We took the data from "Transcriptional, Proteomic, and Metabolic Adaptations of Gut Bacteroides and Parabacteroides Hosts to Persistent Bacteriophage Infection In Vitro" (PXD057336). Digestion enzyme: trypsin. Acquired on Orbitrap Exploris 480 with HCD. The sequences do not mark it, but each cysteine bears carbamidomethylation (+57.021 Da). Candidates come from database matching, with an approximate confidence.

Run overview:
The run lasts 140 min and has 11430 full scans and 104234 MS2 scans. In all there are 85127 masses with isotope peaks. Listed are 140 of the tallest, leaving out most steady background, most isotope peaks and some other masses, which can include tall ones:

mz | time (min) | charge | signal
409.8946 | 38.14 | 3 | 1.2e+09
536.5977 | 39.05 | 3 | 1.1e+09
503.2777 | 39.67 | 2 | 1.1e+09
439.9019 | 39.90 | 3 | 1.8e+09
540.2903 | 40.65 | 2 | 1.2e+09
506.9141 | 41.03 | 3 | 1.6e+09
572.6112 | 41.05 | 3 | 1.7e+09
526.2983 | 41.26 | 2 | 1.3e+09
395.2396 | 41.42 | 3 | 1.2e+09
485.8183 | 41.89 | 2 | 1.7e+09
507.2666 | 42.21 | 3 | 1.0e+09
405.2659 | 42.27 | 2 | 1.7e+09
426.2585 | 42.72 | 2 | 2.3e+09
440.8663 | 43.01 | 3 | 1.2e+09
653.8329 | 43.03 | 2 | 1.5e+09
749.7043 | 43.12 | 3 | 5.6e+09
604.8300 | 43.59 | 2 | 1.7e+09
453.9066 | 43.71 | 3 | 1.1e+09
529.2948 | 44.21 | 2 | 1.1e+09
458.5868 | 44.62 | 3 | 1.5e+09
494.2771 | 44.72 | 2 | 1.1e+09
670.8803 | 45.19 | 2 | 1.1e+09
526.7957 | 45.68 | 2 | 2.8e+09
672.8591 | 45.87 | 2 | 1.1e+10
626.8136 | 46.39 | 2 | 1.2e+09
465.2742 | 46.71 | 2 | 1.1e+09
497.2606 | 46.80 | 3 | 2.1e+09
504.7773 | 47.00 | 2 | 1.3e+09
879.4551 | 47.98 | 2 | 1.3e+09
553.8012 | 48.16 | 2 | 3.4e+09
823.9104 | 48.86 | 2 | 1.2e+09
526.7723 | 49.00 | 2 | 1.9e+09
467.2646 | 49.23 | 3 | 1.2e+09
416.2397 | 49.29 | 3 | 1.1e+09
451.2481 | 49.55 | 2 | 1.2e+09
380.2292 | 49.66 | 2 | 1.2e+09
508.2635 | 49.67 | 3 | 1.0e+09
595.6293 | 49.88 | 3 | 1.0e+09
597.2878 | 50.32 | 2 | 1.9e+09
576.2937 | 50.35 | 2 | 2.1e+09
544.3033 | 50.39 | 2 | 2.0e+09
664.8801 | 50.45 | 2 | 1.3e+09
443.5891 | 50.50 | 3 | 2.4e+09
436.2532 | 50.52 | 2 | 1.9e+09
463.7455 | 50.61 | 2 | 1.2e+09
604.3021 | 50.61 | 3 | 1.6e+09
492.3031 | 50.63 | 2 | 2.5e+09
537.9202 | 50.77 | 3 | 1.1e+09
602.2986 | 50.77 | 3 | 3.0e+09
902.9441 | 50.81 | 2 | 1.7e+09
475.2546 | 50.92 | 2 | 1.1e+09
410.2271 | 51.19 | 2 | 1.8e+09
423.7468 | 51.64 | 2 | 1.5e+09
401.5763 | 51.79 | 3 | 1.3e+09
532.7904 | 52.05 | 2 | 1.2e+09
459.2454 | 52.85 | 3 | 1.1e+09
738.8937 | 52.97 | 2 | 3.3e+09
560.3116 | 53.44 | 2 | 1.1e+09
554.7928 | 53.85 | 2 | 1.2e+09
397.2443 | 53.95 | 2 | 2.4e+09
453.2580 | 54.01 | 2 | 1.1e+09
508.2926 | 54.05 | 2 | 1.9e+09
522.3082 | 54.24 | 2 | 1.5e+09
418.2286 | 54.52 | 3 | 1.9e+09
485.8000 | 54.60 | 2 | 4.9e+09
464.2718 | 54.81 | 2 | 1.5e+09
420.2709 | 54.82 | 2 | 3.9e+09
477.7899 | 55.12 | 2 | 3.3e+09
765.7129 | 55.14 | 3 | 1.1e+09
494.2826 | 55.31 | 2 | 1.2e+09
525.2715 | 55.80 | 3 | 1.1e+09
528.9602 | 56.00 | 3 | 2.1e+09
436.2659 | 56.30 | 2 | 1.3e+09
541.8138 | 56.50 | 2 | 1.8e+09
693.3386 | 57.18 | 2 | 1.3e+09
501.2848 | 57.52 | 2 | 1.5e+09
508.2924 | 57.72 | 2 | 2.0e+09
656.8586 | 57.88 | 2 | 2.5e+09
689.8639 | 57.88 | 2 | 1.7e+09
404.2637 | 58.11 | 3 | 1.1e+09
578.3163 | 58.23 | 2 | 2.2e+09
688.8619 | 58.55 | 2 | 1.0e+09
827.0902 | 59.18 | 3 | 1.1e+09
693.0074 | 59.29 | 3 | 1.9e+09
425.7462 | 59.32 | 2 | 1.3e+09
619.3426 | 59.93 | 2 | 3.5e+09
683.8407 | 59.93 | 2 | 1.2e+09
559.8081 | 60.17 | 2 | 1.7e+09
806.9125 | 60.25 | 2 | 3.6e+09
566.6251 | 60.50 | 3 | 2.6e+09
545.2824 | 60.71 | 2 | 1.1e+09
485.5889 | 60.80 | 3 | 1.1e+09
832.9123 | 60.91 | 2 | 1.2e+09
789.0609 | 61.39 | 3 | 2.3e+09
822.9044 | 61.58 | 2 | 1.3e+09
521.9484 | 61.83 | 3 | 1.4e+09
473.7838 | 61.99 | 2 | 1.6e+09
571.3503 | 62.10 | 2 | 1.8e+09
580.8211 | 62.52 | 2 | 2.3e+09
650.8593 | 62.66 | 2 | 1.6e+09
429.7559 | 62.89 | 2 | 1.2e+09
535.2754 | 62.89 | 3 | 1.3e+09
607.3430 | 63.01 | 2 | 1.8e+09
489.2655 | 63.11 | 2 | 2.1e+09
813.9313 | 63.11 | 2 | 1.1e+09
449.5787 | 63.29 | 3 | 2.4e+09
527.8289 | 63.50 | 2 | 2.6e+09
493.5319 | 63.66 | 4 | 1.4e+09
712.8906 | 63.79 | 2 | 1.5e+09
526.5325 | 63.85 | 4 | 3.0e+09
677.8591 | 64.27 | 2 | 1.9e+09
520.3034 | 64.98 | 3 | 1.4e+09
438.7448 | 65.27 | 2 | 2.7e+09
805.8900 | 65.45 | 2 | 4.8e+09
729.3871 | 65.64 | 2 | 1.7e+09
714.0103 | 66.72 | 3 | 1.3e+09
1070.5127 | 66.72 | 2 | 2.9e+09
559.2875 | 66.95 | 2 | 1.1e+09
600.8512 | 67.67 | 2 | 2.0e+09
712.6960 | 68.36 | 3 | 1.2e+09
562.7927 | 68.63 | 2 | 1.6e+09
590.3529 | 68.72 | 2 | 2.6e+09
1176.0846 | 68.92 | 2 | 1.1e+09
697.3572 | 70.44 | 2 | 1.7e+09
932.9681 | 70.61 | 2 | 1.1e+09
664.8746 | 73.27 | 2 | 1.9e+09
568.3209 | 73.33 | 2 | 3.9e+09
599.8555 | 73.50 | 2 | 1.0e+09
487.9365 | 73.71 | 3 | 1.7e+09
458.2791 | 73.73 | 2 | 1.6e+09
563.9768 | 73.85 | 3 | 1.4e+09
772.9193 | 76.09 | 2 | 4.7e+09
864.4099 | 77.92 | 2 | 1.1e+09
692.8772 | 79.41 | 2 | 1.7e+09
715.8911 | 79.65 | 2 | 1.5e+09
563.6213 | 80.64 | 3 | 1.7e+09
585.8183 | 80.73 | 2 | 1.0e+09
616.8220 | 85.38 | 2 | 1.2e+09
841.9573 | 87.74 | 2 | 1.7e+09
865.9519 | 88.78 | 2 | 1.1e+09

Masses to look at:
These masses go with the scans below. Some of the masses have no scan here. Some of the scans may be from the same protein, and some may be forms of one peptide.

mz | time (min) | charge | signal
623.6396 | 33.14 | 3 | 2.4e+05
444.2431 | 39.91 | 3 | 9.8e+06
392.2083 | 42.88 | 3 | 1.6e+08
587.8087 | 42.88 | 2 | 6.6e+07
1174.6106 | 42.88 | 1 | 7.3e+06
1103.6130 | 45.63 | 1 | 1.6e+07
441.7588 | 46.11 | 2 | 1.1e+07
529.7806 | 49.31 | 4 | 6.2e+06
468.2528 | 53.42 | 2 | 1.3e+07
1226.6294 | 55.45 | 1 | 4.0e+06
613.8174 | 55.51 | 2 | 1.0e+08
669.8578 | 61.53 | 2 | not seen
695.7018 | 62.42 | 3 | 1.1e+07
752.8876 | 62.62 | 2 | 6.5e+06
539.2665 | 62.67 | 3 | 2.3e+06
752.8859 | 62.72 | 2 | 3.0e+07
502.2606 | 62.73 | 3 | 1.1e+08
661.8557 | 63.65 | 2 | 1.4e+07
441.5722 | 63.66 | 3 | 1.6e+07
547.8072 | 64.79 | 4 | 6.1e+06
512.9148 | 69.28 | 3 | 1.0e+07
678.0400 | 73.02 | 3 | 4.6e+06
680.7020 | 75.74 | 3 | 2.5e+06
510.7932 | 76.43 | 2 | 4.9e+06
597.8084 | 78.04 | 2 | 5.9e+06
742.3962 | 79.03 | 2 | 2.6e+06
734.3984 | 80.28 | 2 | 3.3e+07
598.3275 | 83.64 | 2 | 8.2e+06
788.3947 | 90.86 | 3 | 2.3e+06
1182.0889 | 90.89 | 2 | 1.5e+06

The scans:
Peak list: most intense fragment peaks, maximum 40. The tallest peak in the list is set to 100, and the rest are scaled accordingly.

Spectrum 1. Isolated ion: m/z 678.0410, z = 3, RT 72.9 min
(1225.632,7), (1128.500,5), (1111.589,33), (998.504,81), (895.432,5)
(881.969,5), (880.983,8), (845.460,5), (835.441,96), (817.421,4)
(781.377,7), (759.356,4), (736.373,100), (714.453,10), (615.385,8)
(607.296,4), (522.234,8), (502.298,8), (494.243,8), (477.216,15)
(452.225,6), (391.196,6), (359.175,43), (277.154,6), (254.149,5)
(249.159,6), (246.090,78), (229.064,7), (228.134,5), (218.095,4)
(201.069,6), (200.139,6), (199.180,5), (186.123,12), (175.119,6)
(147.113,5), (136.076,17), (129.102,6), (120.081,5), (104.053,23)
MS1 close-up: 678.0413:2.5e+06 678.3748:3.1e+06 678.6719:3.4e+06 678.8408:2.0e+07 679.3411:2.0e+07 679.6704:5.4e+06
Peptide: ASLANLNEKDYVVIGQGIK (prob. 0.90)
Source protein: Aspartate 4-decarboxylase (aspD, A0A412P405, Bacteroides intestinalis)
Peaks accounted for:
136.076,imm. Y
714.453,y7
615.385,y6
502.298,y5
880.983,y16(2+)
129.102,y1-18
254.149,b3-18
147.113,y1
845.460,y15(2+)
Probably mixed in: MNIYVGNLNYR, charge 2, m/z 678.84; its peaks: y1 175.119, b2 246.090, b3 359.175, y3 452.225, y6 736.373, y7 835.441, y8 998.504, y9 1111.589, y10 1225.632

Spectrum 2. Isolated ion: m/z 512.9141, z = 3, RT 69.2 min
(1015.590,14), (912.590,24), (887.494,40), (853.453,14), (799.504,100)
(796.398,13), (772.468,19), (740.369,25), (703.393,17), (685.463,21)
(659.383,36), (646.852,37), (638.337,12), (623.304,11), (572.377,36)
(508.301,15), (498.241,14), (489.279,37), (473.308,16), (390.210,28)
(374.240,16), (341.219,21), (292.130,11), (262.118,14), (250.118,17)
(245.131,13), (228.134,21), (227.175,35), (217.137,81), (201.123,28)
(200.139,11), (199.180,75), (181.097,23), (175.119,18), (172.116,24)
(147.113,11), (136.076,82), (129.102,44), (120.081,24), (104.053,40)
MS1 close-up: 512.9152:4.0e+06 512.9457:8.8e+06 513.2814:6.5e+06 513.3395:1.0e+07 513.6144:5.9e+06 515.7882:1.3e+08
Peptide: YQFNMIELHADR (prob. 0.99)
Source protein: Aspartate 4-decarboxylase (aspD, A0A412P405, Bacteroides intestinalis)
Peaks accounted for:
136.076,imm. Y
104.053,imm. M
740.369,y6
120.081,imm. F
181.097,y3(2+)
175.119,y1
498.241,y4
853.453,y7
292.130,b2
623.304,y10(2+)
Probably mixed in: ILNIVVVQK, charge 2, m/z 513.34; its peaks: y1 147.113, b2 227.175, b3 341.219, y3 374.240, y4 473.308, y5 572.377, y6 685.463, y7 799.504, y8 912.590

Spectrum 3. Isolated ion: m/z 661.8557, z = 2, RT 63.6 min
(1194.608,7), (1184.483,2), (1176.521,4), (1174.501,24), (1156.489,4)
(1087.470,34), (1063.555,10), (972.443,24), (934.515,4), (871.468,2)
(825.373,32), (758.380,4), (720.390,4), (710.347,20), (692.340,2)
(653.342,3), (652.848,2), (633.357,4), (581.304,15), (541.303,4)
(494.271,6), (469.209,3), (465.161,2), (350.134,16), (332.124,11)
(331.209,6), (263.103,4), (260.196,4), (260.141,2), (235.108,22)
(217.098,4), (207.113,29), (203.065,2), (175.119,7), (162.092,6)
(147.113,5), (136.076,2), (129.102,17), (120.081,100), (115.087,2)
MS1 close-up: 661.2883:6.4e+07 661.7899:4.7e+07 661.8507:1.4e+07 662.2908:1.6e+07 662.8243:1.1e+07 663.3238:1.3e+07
Peptide: KMETISPFELK (prob. 0.99)
Source protein: Aspartate 4-decarboxylase (aspD, A0A412P405, Bacteroides intestinalis)
Peaks accounted for:
120.081,imm. F
129.102,y1-18
1063.555,y9
1194.608,y10
147.113,y1
934.515,y8
720.390,y6
260.196,y2
633.357,y5
653.342,precursor-17(2+)
652.848,precursor-18(2+)
260.141,b2
Probably mixed in: FSDFDESYGVR, charge 2, m/z 661.29; its peaks: y1 175.119, b2 235.108, y3 331.209, b3 350.134, y4 494.271, y5 581.304, y6 710.347, y7 825.373, y8 972.443, y9 1087.470, y10 1174.501

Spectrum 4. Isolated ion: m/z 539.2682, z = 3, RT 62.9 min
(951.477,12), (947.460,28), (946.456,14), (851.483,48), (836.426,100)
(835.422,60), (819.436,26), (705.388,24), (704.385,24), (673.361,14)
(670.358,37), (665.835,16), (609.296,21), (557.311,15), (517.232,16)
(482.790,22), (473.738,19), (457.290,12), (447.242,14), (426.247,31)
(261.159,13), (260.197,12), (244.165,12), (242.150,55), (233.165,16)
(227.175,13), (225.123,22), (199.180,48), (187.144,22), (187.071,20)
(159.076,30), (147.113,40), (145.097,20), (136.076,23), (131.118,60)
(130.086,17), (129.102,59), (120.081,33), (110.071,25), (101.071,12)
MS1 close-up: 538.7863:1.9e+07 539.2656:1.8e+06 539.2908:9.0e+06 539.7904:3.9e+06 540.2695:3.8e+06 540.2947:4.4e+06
Peptide: DAVIALHEDNIYDK (prob. 0.90)
Source protein: Aspartate 4-decarboxylase (aspD, A0A412P405, Bacteroides intestinalis)
Peaks accounted for:
129.102,y1-18
147.113,y1
159.076,a2
110.071,imm. H
136.076,imm. Y
609.296,y10(2+)
187.071,b2
473.738,b9-18(2+)
130.086,y1-17
517.232,y8(2+)
665.835,y11(2+)
946.456,b9-18

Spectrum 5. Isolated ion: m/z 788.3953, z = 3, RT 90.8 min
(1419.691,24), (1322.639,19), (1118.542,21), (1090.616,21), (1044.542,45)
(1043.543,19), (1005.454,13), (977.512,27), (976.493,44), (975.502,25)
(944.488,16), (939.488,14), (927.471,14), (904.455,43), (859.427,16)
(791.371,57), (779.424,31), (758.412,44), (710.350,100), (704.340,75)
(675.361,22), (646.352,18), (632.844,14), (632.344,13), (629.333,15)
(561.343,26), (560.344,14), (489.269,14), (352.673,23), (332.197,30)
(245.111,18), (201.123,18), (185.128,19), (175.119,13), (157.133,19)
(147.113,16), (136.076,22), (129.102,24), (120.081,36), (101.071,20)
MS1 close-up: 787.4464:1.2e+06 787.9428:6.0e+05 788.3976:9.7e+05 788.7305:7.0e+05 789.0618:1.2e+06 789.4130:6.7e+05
Peptide: ALFVTNPSNPPSYALSPETMAR (prob. 0.90)
Source protein: Aspartate 4-decarboxylase (aspD, A0A412P405, Bacteroides intestinalis)
Peaks accounted for:
710.350,y13(2+)
704.340,y6
791.371,y7
904.455,y8
120.081,imm. F
332.197,b3
975.502,y9
1419.691,y13
352.673,y6(2+)
136.076,imm. Y
1322.639,y12
185.128,b2
157.133,a2
646.352,b6
201.123,VT internal
944.488,b9
629.333,b6-17
175.119,y1

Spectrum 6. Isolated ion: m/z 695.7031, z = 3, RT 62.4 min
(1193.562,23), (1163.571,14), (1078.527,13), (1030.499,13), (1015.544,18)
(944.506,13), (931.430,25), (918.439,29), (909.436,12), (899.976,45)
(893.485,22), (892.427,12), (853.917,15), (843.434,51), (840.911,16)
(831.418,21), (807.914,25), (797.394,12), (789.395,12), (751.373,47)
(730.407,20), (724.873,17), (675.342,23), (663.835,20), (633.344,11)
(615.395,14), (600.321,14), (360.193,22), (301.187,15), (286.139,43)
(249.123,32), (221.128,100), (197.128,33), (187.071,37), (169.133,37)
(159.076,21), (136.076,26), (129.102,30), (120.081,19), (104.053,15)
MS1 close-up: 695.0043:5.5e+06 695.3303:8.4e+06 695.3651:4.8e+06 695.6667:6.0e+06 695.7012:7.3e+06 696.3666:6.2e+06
Peptide: DAVIALHEDNIYDKQIAR as its M+1 isotope (prob. 0.99)
Source protein: Aspartate 4-decarboxylase (aspD, A0A412P405, Bacteroides intestinalis)
Peaks accounted for:
843.434,y14(2+)
751.373,y12(2+)
899.976,y15(2+)
286.139,b3
187.071,b2
136.076,imm. Y
807.914,y13(2+)
893.485,y7
159.076,a2
615.395,y5
600.321,y15(3+)
633.344,y16(3+)

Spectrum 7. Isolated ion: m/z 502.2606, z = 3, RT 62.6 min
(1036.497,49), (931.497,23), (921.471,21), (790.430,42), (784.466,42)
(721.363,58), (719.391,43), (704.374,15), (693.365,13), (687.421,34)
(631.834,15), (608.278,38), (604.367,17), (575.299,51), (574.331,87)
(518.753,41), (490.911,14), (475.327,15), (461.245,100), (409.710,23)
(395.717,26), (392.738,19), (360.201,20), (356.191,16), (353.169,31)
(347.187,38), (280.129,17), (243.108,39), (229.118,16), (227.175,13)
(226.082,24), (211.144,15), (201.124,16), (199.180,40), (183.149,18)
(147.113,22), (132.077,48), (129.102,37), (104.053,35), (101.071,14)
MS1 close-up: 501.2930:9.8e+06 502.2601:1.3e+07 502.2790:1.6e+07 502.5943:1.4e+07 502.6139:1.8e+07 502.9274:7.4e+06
Peptide: NQLIDMADESLKK (prob. 0.99)
Source protein: Aspartate 4-decarboxylase (aspD, A0A412P405, Bacteroides intestinalis)
Peaks accounted for:
461.245,y8(2+)
575.299,y10(2+)
1036.497,y9
719.391,y6
790.430,y7
518.753,y9(2+)
199.180,LI-28 internal
243.108,b2
129.102,y1-18
104.053,imm. M
395.717,y7(2+)
226.082,b2-17
147.113,y1
921.471,y8
360.201,y6(2+)
604.367,y5
356.191,b3
229.118,ID internal
201.124,SL internal
631.834,y11(2+)
475.327,y4
101.071,imm. Q
227.175,LI internal
Probably mixed in: GAIDHNIPLITNAR, charge 3, m/z 502.28; its peaks: y5 574.331, b6 608.278, b7 721.363, y7 784.466, b9 931.497

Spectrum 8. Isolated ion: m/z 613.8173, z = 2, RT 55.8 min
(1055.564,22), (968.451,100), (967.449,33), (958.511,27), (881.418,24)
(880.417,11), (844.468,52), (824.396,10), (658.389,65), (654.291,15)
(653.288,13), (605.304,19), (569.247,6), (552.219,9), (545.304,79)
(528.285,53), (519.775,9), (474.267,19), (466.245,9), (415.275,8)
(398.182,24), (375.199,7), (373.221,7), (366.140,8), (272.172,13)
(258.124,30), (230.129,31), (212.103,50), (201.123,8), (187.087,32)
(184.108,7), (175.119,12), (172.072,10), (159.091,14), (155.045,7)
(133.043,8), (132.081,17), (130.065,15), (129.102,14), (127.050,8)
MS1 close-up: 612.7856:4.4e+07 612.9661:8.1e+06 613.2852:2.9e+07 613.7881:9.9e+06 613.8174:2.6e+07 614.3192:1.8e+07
Peptide: GNPNWIATTPR (prob. 0.99)
Source protein: Aspartate 4-decarboxylase (aspD, A0A412P405, Bacteroides intestinalis)
Peaks accounted for:
545.304,y5
658.389,y6
528.285,y9(2+)
844.468,y7
212.103,NP internal
958.511,y8
398.182,PNW internal
1055.564,y9
605.304,precursor-17(2+)
474.267,y4
159.091,imm. W
272.172,y2
175.119,y1
172.072,b2
519.775,y9-17(2+)
552.219,b5-17
366.140,b4-17
184.108,NP-28 internal
373.221,y3
155.045,b2-17
569.247,b5
Probably mixed in: AWSGGIYDEAR, charge 2, m/z 612.78; its peaks: b2 258.124, y3 375.199, y5 653.288, y8 880.417, y9 967.449

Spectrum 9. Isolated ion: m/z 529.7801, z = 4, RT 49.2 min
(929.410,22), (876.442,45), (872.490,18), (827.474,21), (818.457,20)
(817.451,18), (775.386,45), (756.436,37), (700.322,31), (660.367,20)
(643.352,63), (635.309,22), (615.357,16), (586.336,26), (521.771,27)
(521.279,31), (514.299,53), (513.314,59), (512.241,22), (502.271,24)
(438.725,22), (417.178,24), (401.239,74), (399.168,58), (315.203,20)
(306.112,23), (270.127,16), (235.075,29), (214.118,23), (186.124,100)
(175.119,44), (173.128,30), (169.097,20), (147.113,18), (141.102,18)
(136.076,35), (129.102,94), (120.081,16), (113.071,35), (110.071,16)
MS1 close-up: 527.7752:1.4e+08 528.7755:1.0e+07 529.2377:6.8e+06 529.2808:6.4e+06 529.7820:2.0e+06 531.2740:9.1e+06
Peptide: NVLNKHGYTNVTDEDIKR (prob. 0.90)
Source protein: phosphoglycolate phosphatase (HMPREF2531_02744, A0A139LBQ8, Bacteroides intestinalis)
Peaks accounted for:
186.124,a2
513.314,y4-18
514.299,y4-17
876.442,y7
175.119,y1
136.076,imm. Y
214.118,b2
438.725,y7(2+)
660.367,y5
110.071,imm. H

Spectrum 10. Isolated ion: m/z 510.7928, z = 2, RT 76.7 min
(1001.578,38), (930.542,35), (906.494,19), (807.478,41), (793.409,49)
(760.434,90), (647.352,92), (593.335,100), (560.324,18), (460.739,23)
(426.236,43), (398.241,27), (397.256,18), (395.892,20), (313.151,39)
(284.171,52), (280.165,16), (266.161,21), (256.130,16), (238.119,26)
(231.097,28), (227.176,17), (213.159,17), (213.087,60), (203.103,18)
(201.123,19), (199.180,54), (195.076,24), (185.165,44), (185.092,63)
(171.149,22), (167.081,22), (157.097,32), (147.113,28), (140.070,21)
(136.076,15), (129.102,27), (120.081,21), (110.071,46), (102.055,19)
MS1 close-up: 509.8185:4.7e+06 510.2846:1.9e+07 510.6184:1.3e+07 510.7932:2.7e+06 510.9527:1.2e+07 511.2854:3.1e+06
Peptide: no confident match
Several fragments fit a peptide of similar m/z: ETLPSAGIISYLHK, charge 3, m/z 510.28; its peaks: y1 147.113, b2 231.097, y2 284.171, y3 397.256, y5 647.352, y6 760.434, y8 930.542, y9 1001.578

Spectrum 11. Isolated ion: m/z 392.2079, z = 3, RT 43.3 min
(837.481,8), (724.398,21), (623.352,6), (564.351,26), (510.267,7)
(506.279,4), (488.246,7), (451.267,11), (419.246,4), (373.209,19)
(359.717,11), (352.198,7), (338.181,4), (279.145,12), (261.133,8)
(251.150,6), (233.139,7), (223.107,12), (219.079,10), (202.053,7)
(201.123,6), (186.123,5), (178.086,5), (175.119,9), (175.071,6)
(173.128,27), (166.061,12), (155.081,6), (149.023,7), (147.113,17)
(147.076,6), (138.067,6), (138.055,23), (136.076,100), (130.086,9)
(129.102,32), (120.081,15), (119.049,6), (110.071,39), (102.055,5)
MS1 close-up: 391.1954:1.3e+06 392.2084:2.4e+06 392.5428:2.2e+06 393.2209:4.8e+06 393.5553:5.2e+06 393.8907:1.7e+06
Peptide: YSSLTLHPEK (prob. 0.99)
Source protein: Aspartate 4-decarboxylase (aspD, A0A412P405, Bacteroides intestinalis)
Peaks accounted for:
136.076,imm. Y
110.071,imm. H
129.102,y1-18
173.128,SL-28 internal
724.398,y6
373.209,y3
147.113,y1
223.107,a2
130.086,y1-17
837.481,y7
352.198,TLH internal
510.267,y4
251.150,LH internal
147.076,SS-28 internal
175.071,SS internal
623.352,y5
201.123,SL internal
102.055,imm. E
419.246,y7(2+)
506.279,y9(2+)

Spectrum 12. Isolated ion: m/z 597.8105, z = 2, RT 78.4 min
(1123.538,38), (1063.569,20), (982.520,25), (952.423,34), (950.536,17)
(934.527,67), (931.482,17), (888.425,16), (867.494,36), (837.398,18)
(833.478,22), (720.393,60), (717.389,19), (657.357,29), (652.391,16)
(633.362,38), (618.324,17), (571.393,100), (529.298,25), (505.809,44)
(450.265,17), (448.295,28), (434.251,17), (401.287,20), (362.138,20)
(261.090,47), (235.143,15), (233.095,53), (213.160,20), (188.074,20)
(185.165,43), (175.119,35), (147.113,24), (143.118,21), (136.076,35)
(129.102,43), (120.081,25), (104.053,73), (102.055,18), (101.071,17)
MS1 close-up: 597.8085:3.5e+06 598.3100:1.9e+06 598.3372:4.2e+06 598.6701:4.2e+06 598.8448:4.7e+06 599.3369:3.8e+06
Against scan 3, the neutral mass is about 128.09 Da lighter. Recurring here: scan 3's y1, y5, y6, y8 and y9.
Peptide: METISPFELK (prob. 0.90)
Source protein: Aspartate 4-decarboxylase (aspD, A0A412P405, Bacteroides intestinalis)
Peaks accounted for:
104.053,imm. M
934.527,y8
720.393,y6
233.095,a2
261.090,b2
129.102,y1-18
633.362,y5
120.081,imm. F
147.113,y1
833.478,y7
1063.569,y9
362.138,b3
102.055,imm. E
Probably mixed in: VIDPLGAPLDGK, charge 2, m/z 597.84; its peaks: b2 213.160, y5 529.298, y7 657.357, y9 867.494, y10 982.520

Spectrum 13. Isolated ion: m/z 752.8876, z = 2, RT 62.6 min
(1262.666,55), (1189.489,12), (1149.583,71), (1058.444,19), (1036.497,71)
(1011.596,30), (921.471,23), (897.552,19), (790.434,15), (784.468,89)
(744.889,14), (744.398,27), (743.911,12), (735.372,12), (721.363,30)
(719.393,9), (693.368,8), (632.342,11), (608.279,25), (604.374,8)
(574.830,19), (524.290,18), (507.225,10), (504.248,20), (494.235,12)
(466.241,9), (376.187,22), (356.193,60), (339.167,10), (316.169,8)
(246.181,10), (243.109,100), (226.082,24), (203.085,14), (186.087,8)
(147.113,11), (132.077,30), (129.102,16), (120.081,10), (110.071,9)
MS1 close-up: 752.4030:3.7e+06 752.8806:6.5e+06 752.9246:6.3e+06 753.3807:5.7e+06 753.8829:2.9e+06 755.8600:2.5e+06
The same neutral mass as scan 7, at another charge and at about the same time. Recurring here: scan 7's b2, b3, y1, y6, y7, y8 and y9.
Peptide: NQLIDMADESLKK (prob. 0.99)
Source protein: Aspartate 4-decarboxylase (aspD, A0A412P405, Bacteroides intestinalis)
Peaks accounted for:
243.109,b2
1036.497,y9
1149.583,y10
356.193,b3
1262.666,y11
226.082,b2-17
921.471,y8
129.102,y1-18
790.434,y7
203.085,MA internal
147.113,y1
339.167,b3-17
719.393,y6
Probably mixed in: GAIDHNIPLITNAR, charge 2, m/z 752.91; its peaks: b5 494.235, b6 608.279, b7 721.363, y7 784.468, y8 897.552, y9 1011.596

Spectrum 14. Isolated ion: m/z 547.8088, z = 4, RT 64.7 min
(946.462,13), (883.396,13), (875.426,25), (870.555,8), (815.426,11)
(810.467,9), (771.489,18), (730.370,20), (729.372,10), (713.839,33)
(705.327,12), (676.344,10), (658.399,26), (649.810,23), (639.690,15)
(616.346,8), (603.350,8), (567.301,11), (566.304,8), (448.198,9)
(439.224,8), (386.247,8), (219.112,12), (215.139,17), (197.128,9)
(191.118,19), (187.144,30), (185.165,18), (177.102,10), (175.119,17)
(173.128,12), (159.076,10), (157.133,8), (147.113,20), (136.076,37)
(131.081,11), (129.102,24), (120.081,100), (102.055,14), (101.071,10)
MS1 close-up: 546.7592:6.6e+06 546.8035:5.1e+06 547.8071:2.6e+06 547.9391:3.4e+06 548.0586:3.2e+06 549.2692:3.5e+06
Compared with scan 1, the neutral mass is about 156.10 Da heavier. Moved by the same mass: that scan's y5 to 658.399 (y6 here), y6 to 771.489 (y7 here), y7 to 870.555 (y8 here).
Peptide: ASLANLNEKDYVVIGQGIKR (prob. 0.90)
Source protein: Aspartate 4-decarboxylase (aspD, A0A412P405, Bacteroides intestinalis)
Peaks accounted for:
136.076,imm. Y
658.399,y6
771.489,y7
175.119,y1
639.690,y17(3+)
102.055,imm. E
131.081,a2
159.076,b2
101.071,imm. Q
386.247,y7(2+)
870.555,y8
439.224,b5-18

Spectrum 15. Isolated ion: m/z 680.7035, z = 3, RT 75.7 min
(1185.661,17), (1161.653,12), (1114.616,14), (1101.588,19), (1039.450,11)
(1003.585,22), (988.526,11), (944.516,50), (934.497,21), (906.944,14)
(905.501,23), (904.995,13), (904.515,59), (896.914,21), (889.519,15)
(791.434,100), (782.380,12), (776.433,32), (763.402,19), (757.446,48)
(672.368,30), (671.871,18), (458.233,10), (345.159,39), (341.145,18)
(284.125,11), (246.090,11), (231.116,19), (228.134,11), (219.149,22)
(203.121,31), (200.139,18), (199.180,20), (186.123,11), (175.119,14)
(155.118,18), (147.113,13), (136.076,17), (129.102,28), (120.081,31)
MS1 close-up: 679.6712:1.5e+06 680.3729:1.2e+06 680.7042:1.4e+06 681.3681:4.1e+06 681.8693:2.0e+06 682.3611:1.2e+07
Peptide: VMNLPEGIAGIPEKSGIASR as its M+1 isotope (prob. 0.90)
Source protein: Aspartate 4-decarboxylase (aspD, A0A412P405, Bacteroides intestinalis)
Peaks accounted for:
791.434,y16(2+)
944.516,y9
345.159,b3
203.121,a2
905.501,y18(2+) iso1
231.116,b2
1185.661,y12
1114.616,y11
175.119,y1
904.995,y18(2+)
284.125,PEG internal

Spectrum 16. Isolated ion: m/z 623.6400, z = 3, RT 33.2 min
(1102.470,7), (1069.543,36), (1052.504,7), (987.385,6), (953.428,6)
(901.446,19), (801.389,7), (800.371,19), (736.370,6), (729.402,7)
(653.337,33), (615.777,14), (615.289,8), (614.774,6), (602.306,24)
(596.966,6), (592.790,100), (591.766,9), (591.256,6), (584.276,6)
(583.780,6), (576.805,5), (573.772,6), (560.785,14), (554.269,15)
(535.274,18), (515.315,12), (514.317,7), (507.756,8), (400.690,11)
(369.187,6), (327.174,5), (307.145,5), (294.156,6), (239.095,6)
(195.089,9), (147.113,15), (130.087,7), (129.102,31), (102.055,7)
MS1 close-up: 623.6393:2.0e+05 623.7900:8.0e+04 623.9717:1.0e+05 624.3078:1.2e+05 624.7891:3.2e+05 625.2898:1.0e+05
Peptide: RPDGQVM[Oxidation]PAGDTNPNKR (prob. 0.90)
Source protein: Heparin and heparin-sulfate lyase (hepB_2, A0A6N2X1V3, Bacteroides intestinalis)
Peaks accounted for:
1069.543,y10
653.337,b6
602.306,precursor-64(3+)
800.371,b7
901.446,y8
535.274,y10(2+)
554.269,b5
400.690,b7(2+)
514.317,y4
729.402,y6
1052.504,y10-17
736.370,b7-64
369.187,b3
327.174,b6(2+)

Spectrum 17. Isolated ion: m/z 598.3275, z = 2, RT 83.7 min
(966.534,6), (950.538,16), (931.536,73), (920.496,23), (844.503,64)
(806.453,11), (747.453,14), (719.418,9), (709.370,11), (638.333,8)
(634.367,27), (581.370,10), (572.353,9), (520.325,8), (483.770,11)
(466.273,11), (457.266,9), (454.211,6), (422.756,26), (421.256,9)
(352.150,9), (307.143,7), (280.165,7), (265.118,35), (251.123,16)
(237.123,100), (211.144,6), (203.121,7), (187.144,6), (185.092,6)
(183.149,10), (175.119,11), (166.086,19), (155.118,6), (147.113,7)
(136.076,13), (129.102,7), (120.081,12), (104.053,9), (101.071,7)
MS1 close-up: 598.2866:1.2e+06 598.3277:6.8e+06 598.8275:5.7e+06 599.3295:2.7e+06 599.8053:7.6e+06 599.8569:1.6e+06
Peptide: TYSPLNVVFR (prob. 0.99)
Source protein: Aspartate 4-decarboxylase (aspD, A0A412P405, Bacteroides intestinalis)
Peaks accounted for:
237.123,a2
931.536,y8
844.503,y7
265.118,b2
634.367,y5
422.756,y7(2+)
747.453,y6
136.076,imm. Y
120.081,imm. F
175.119,y1
466.273,y8(2+)
183.149,PL-28 internal
421.256,y3
457.266,y8-18(2+)
352.150,b3
520.325,y4
211.144,PL internal
185.092,SP internal

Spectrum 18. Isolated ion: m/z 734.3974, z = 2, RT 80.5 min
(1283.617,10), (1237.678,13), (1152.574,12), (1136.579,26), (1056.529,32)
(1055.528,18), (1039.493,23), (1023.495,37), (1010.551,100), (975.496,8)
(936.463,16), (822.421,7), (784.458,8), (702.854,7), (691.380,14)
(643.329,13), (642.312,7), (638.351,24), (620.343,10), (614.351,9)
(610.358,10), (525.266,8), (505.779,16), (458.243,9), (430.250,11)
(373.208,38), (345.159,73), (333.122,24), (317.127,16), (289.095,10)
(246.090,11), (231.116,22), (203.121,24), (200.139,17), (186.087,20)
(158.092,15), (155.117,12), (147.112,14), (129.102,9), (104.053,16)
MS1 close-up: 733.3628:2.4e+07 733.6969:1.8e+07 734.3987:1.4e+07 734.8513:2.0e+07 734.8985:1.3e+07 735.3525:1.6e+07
Peptide: VMNLPEGIAGIPEK (prob. 0.99)
Source protein: Aspartate 4-decarboxylase (aspD, A0A412P405, Bacteroides intestinalis)
Peaks accounted for:
1010.551,y10
345.159,b3
373.208,y3
203.121,a2
231.116,b2
104.053,imm. M
505.779,y10(2+)
147.112,y1
1237.678,y12
246.090,MN internal
430.250,a4
458.243,b4
129.102,y1-18
614.351,y6
525.266,PEGIAG internal
784.458,y8
Probably mixed in: NAM[Oxidation]LSNMACSLIK, charge 2, m/z 734.85; its peaks: b2 186.087, b3 333.122, y5 620.343, y6 691.380, y7 822.421, y8 936.463, y9 1023.495, y10 1136.579, y11 1283.617

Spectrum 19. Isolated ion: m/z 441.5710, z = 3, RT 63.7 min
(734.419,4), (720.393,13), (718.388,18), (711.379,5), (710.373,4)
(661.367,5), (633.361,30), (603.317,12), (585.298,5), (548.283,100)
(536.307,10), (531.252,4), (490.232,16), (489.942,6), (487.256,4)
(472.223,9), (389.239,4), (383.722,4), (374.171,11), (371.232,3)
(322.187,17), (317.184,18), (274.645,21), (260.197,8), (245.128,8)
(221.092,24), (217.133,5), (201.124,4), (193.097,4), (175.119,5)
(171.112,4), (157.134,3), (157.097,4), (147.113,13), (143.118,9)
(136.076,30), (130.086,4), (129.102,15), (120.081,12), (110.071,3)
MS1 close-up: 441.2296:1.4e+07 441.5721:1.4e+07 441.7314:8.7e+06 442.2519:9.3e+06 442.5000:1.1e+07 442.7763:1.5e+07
The same neutral mass as scan 3, in a different charge state and at about the same time. The peaks in common include scan 3's y1, y2, y5 and y6.
Peptide: KMETISPFELK (prob. 0.99)
Source protein: Aspartate 4-decarboxylase (aspD, A0A412P405, Bacteroides intestinalis)
Peaks accounted for:
633.361,y5
317.184,y5(2+)
490.232,b4
129.102,y1-18
147.113,y1
720.393,y6
120.081,imm. F
603.317,b5
374.171,PFE internal
536.307,y4
472.223,b4-18
260.197,y2
130.086,y1-17
487.256,PFEL internal
389.239,y3
371.232,y3-18

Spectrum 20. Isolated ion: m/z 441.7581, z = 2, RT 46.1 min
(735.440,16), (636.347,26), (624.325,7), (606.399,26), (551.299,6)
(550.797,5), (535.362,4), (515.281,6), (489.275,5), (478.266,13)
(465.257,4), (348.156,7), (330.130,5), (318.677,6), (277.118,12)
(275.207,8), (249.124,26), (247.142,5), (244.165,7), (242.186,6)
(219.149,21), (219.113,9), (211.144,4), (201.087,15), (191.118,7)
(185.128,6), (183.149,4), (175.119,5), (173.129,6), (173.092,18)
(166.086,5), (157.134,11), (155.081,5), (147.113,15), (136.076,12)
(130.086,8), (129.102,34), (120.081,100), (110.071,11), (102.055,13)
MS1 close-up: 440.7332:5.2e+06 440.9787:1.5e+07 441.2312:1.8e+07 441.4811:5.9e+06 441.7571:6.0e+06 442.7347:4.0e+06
Peptide: FEAFLKK (prob. 0.99)
Source protein: Aspartate 4-decarboxylase (aspD, A0A412P405, Bacteroides intestinalis)
Peaks accounted for:
120.081,imm. F
129.102,y1-18
249.124,a2
606.399,y5
173.092,EA-28 internal
735.440,y6
147.113,y1
201.087,EA internal
102.055,imm. E
277.118,b2
219.113,AF internal
275.207,y2
130.086,y1-17
191.118,AF-28 internal
348.156,b3
242.186,LK internal
535.362,y4

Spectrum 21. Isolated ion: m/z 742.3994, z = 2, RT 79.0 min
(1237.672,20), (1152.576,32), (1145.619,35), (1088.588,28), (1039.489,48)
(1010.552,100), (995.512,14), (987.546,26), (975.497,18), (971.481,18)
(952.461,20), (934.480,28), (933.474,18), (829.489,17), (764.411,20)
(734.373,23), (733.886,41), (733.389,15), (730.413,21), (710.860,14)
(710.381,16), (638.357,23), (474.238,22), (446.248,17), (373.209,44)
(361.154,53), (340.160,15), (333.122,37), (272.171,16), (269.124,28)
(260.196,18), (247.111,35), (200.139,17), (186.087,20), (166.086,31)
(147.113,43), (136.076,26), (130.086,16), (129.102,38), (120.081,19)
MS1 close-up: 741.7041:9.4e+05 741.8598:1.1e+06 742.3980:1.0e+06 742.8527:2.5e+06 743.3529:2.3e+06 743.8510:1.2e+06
Against scan 18, the neutral mass is about 16.00 Da heavier. Recurring here: scan 18's y1, y3, y10 and y12. Moved by the same mass: that scan's b3 to 361.154, b4 to 474.238.
Peptide: VM[Oxidation]NLPEGIAGIPEK (prob. 0.90)
Source protein: Aspartate 4-decarboxylase (aspD, A0A412P405, Bacteroides intestinalis)
Peaks accounted for:
1010.552,y10
361.154,b3
373.209,y3
147.113,y1
733.886,precursor-17(2+)
129.102,y1-18
247.111,b2
474.238,b4
1237.672,y12
130.086,y1-17
733.389,precursor-18(2+)
Probably mixed in: NAM[Oxidation]LSNM[Oxidation]ACSLIK, charge 2, m/z 742.85; its peaks: b2 186.087, y2 260.196, b3 333.122, y8 952.461, y9 1039.489, y10 1152.576

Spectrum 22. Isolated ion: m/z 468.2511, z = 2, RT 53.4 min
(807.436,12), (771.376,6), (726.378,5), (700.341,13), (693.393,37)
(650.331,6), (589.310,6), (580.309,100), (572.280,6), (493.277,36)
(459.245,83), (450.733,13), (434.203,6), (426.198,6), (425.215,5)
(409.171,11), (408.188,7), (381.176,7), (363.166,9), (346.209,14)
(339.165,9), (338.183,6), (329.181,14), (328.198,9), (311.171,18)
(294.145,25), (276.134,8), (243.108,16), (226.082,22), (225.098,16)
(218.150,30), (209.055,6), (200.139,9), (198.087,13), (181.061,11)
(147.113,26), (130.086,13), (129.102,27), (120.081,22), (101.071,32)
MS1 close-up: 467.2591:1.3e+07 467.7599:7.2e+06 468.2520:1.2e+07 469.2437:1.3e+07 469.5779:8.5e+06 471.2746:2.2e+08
Peptide: QNLYAQAK (prob. 0.99)
Source protein: Tetratricopeptide repeat protein (GAN93_27700, A0A7J5J9A1, Bacteroides thetaiotaomicron)
Peaks accounted for:
580.309,y5
459.245,precursor-18(2+)
693.393,y6
101.071,a1
218.150,y2
129.102,y1-18
147.113,y1
226.082,b2-17
243.108,b2
225.098,b2-18
329.181,y3-17
346.209,y3
700.341,b6-18
130.086,y1-17
807.436,y7
328.198,a3
339.165,b3-17
363.166,YAQ internal
200.139,y2-18
771.376,b7-18
572.280,b5-18
434.203,YAQA internal
338.183,b3-18

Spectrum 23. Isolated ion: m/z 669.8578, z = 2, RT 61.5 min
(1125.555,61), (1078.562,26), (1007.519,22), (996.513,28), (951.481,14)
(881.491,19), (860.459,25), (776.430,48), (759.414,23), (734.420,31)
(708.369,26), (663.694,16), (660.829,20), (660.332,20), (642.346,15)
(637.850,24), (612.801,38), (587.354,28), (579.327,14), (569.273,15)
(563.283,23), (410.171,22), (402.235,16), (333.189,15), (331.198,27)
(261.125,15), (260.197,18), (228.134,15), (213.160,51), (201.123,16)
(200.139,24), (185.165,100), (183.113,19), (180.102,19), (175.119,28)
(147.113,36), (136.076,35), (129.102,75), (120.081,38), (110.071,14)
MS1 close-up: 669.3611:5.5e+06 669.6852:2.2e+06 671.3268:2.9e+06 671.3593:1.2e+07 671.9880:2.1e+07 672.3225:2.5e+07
Peptide: LVEDFFGKAPSK as its M+1 isotope (prob. 0.90)
Source protein: Chaperone protein DnaK (dnaK, A0A6N2W131, Bacteroides intestinalis)
Peaks accounted for:
185.165,a2
129.102,y1-18
1125.555,y10
213.160,b2
120.081,imm. F
147.113,y1
734.420,y7
587.354,y6
996.513,y9
331.198,y3
200.139,KA internal
563.283,y10(2+)
1007.519,b9
410.171,DFF internal
881.491,y8
402.235,y4

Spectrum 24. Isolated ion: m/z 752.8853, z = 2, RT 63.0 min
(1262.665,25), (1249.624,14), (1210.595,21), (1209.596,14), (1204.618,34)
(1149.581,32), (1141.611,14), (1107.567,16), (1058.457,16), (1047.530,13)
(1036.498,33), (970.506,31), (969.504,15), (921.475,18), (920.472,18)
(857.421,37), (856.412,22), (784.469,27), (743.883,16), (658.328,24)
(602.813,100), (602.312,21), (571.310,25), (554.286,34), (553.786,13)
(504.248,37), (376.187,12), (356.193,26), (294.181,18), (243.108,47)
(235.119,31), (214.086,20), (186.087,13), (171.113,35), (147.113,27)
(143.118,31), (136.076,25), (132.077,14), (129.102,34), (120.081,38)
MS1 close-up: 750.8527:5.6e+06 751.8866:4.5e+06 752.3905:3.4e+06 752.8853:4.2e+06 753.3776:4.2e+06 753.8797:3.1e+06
The same neutral mass as scan 7, in a different charge state and at about the same time. The peaks in common include scan 7's b2, b3, y1, y8 and y9.
Peptide: NQLIDMADESLKK (prob. 0.90)
Source protein: Aspartate 4-decarboxylase (aspD, A0A412P405, Bacteroides intestinalis)
Peaks accounted for:
243.108,b2
129.102,y1-18
1036.498,y9
1149.581,y10
147.113,y1
356.193,b3
1262.665,y11
921.475,y8
743.883,precursor-18(2+)

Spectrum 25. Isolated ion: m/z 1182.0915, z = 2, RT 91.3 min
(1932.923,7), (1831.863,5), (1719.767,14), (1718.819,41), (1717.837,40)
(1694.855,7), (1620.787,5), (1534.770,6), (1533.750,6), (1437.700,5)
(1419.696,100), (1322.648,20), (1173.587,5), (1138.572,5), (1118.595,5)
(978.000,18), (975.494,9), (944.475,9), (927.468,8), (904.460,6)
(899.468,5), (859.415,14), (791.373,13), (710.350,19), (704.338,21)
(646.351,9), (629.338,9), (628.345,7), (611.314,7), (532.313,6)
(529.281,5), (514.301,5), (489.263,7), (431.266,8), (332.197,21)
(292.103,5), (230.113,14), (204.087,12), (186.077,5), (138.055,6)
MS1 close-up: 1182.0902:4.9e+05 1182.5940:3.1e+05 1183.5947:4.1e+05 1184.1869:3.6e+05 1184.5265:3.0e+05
Same neutral mass as scan 5, in a different charge state and at about the same time. Shared peaks include that scan's b9, y6, y7, y8, y9, y12, y13 and y13(2+).
Peptide: ALFVTNPSNPPSYALSPETMAR (prob. 0.99)
Source protein: Aspartate 4-decarboxylase (aspD, A0A412P405, Bacteroides intestinalis)
Peaks accounted for:
1419.696,y13
1717.837,y16
704.338,y6
332.197,b3
1322.648,y12
710.350,y13(2+)
859.415,y16(2+)
791.373,y7
629.338,b6-17
944.475,b9
975.494,y9
646.351,b6
431.266,b4
927.468,b9-17
628.345,b6-18
1932.923,y18
904.460,y8
532.313,b5
1533.750,y14
1138.572,b11
1620.787,y15
1831.863,y17
514.301,b5-18
1173.587,precursor-17(2+)

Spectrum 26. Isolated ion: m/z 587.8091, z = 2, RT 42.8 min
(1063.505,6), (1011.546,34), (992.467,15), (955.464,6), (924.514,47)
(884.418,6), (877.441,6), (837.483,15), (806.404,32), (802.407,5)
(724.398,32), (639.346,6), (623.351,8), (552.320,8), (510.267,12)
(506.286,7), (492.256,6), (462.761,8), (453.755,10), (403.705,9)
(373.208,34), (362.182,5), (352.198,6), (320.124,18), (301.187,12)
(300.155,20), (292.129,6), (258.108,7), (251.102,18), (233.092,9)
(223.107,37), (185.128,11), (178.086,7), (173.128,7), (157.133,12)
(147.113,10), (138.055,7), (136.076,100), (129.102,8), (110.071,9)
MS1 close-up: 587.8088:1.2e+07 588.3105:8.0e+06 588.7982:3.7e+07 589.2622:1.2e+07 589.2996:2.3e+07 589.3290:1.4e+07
Same neutral mass as scan 11, at another charge and at about the same time. The peaks in common include that scan's y1, y3, y4, y5, y6 and y7.
Peptide: YSSLTLHPEK (prob. 0.99)
Source protein: Aspartate 4-decarboxylase (aspD, A0A412P405, Bacteroides intestinalis)
Peaks accounted for:
136.076,imm. Y
924.514,y8
223.107,a2
373.208,y3
1011.546,y9
724.398,y6
251.102,b2
320.124,b3-18
837.483,y7
510.267,y4
453.755,y8-18(2+)
147.113,y1
110.071,imm. H
233.092,b2-18
623.351,y5
129.102,y1-18
462.761,y8(2+)
352.198,TLH internal
492.256,y4-18
802.407,b7
Probably mixed in: LADAPASSYPGK, charge 2, m/z 588.80; its peaks: b2 185.128, b3 300.155, y3 301.187, y8 806.404, y9 877.441, y10 992.467, y11 1063.505

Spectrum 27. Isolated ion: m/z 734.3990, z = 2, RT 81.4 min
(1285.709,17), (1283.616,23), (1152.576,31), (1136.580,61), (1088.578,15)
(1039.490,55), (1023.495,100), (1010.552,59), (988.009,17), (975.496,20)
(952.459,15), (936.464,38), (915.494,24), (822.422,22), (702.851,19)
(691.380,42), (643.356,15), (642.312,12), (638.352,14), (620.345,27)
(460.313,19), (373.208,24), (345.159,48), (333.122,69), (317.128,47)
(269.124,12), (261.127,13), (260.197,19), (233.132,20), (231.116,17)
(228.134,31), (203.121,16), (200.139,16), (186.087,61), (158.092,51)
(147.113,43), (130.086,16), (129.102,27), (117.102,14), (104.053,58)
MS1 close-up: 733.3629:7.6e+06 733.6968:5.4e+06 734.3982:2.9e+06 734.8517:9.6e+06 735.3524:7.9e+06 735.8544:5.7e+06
The same precursor as scan 18. Recurring here: that scan's b2, b3, y1, y3 and y10.
Peptide: VMNLPEGIAGIPEK (prob. 0.90)
Source protein: Aspartate 4-decarboxylase (aspD, A0A412P405, Bacteroides intestinalis)
Peaks accounted for:
1010.552,y10
104.053,imm. M
345.159,b3
147.113,y1
129.102,y1-18
373.208,y3
231.116,b2
203.121,a2
130.086,y1-17
Probably mixed in: NAM[Oxidation]LSNMACSLIK, charge 2, m/z 734.85; its peaks: b2 186.087, y2 260.197, b3 333.122, y4 460.313, y5 620.345, y6 691.380, y7 822.422, y8 936.464, y9 1023.495, y10 1136.580, y11 1283.616

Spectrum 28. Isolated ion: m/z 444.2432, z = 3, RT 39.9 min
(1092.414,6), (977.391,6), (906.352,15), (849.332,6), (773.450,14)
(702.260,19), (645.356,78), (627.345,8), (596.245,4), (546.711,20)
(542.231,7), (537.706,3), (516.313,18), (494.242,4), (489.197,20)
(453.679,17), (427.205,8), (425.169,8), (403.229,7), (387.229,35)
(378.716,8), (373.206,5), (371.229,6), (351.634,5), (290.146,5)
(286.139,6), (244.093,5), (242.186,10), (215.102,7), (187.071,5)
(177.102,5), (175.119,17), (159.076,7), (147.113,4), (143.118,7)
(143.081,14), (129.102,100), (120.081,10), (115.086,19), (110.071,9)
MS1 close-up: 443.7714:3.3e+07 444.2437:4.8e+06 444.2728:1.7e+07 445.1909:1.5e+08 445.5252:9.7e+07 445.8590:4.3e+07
Peptide: unidentified
Several fragments fit a peptide of similar m/z: AAVDAGFCDHDR, charge 3, m/z 445.19; its peaks: b2 143.081, y1 175.119, y2 290.146, y3 427.205, y4 542.231, y5 702.260, y6 849.332, y7 906.352, y8 977.391, y9 1092.414

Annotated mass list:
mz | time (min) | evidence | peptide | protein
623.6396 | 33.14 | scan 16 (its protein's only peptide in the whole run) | RPDGQVM[Oxidation]PAGDTNPNKR | Heparin and heparin-sulfate lyase (A0A6N2X1V3) (rests on one peptide)
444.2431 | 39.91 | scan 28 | not assigned | -
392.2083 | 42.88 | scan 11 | YSSLTLHPEK | aspD
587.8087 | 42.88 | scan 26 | YSSLTLHPEK | aspD
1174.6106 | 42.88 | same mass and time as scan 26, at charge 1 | YSSLTLHPEK | aspD
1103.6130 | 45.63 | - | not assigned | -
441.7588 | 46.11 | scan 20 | FEAFLKK | aspD
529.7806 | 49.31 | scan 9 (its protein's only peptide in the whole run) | NVLNKHGYTNVTDEDIKR | phosphoglycolate phosphatase (A0A139LBQ8) (rests on one peptide)
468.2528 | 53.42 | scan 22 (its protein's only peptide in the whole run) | QNLYAQAK | Tetratricopeptide repeat protein (A0A7J5J9A1) (rests on one peptide)
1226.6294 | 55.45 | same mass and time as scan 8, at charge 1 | GNPNWIATTPR | aspD
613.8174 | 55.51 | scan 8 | GNPNWIATTPR | aspD
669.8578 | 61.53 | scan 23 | LVEDFFGKAPSK as its M+1 isotope | dnaK
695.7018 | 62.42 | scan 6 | DAVIALHEDNIYDKQIAR as its M+1 isotope | aspD
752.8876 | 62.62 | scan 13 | NQLIDMADESLKK | aspD
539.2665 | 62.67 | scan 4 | DAVIALHEDNIYDK | aspD
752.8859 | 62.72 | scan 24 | NQLIDMADESLKK | aspD
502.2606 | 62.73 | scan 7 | NQLIDMADESLKK | aspD
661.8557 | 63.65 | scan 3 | KMETISPFELK | aspD
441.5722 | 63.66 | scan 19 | KMETISPFELK | aspD
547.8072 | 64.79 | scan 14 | ASLANLNEKDYVVIGQGIKR | aspD
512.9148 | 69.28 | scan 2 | YQFNMIELHADR | aspD
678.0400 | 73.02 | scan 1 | ASLANLNEKDYVVIGQGIK | aspD
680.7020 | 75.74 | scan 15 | VMNLPEGIAGIPEKSGIASR as its M+1 isotope | aspD
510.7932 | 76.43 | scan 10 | not assigned | -
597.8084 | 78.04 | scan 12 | METISPFELK | aspD
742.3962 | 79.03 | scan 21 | VM[Oxidation]NLPEGIAGIPEK | aspD
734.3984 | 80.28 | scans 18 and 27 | VMNLPEGIAGIPEK | aspD
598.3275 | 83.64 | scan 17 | TYSPLNVVFR | aspD
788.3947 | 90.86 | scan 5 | ALFVTNPSNPPSYALSPETMAR | aspD
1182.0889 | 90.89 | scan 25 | ALFVTNPSNPPSYALSPETMAR | aspD

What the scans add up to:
- Scans 1, 2, 3, 4, 5, 6, 7, 8, 11, 12, 13, 14, 15, 17, 18, 19, 20, 21, 24, 25, 26 and 27: 15 peptides of Aspartate 4-decarboxylase (aspD, A0A412P405, Bacteroides intestinalis). These scans cover residues 9-32, 43-53, 70-96, 219-230, 256-277, 332-349, 362-371, 473-482 and 506-525 of its 540 residues.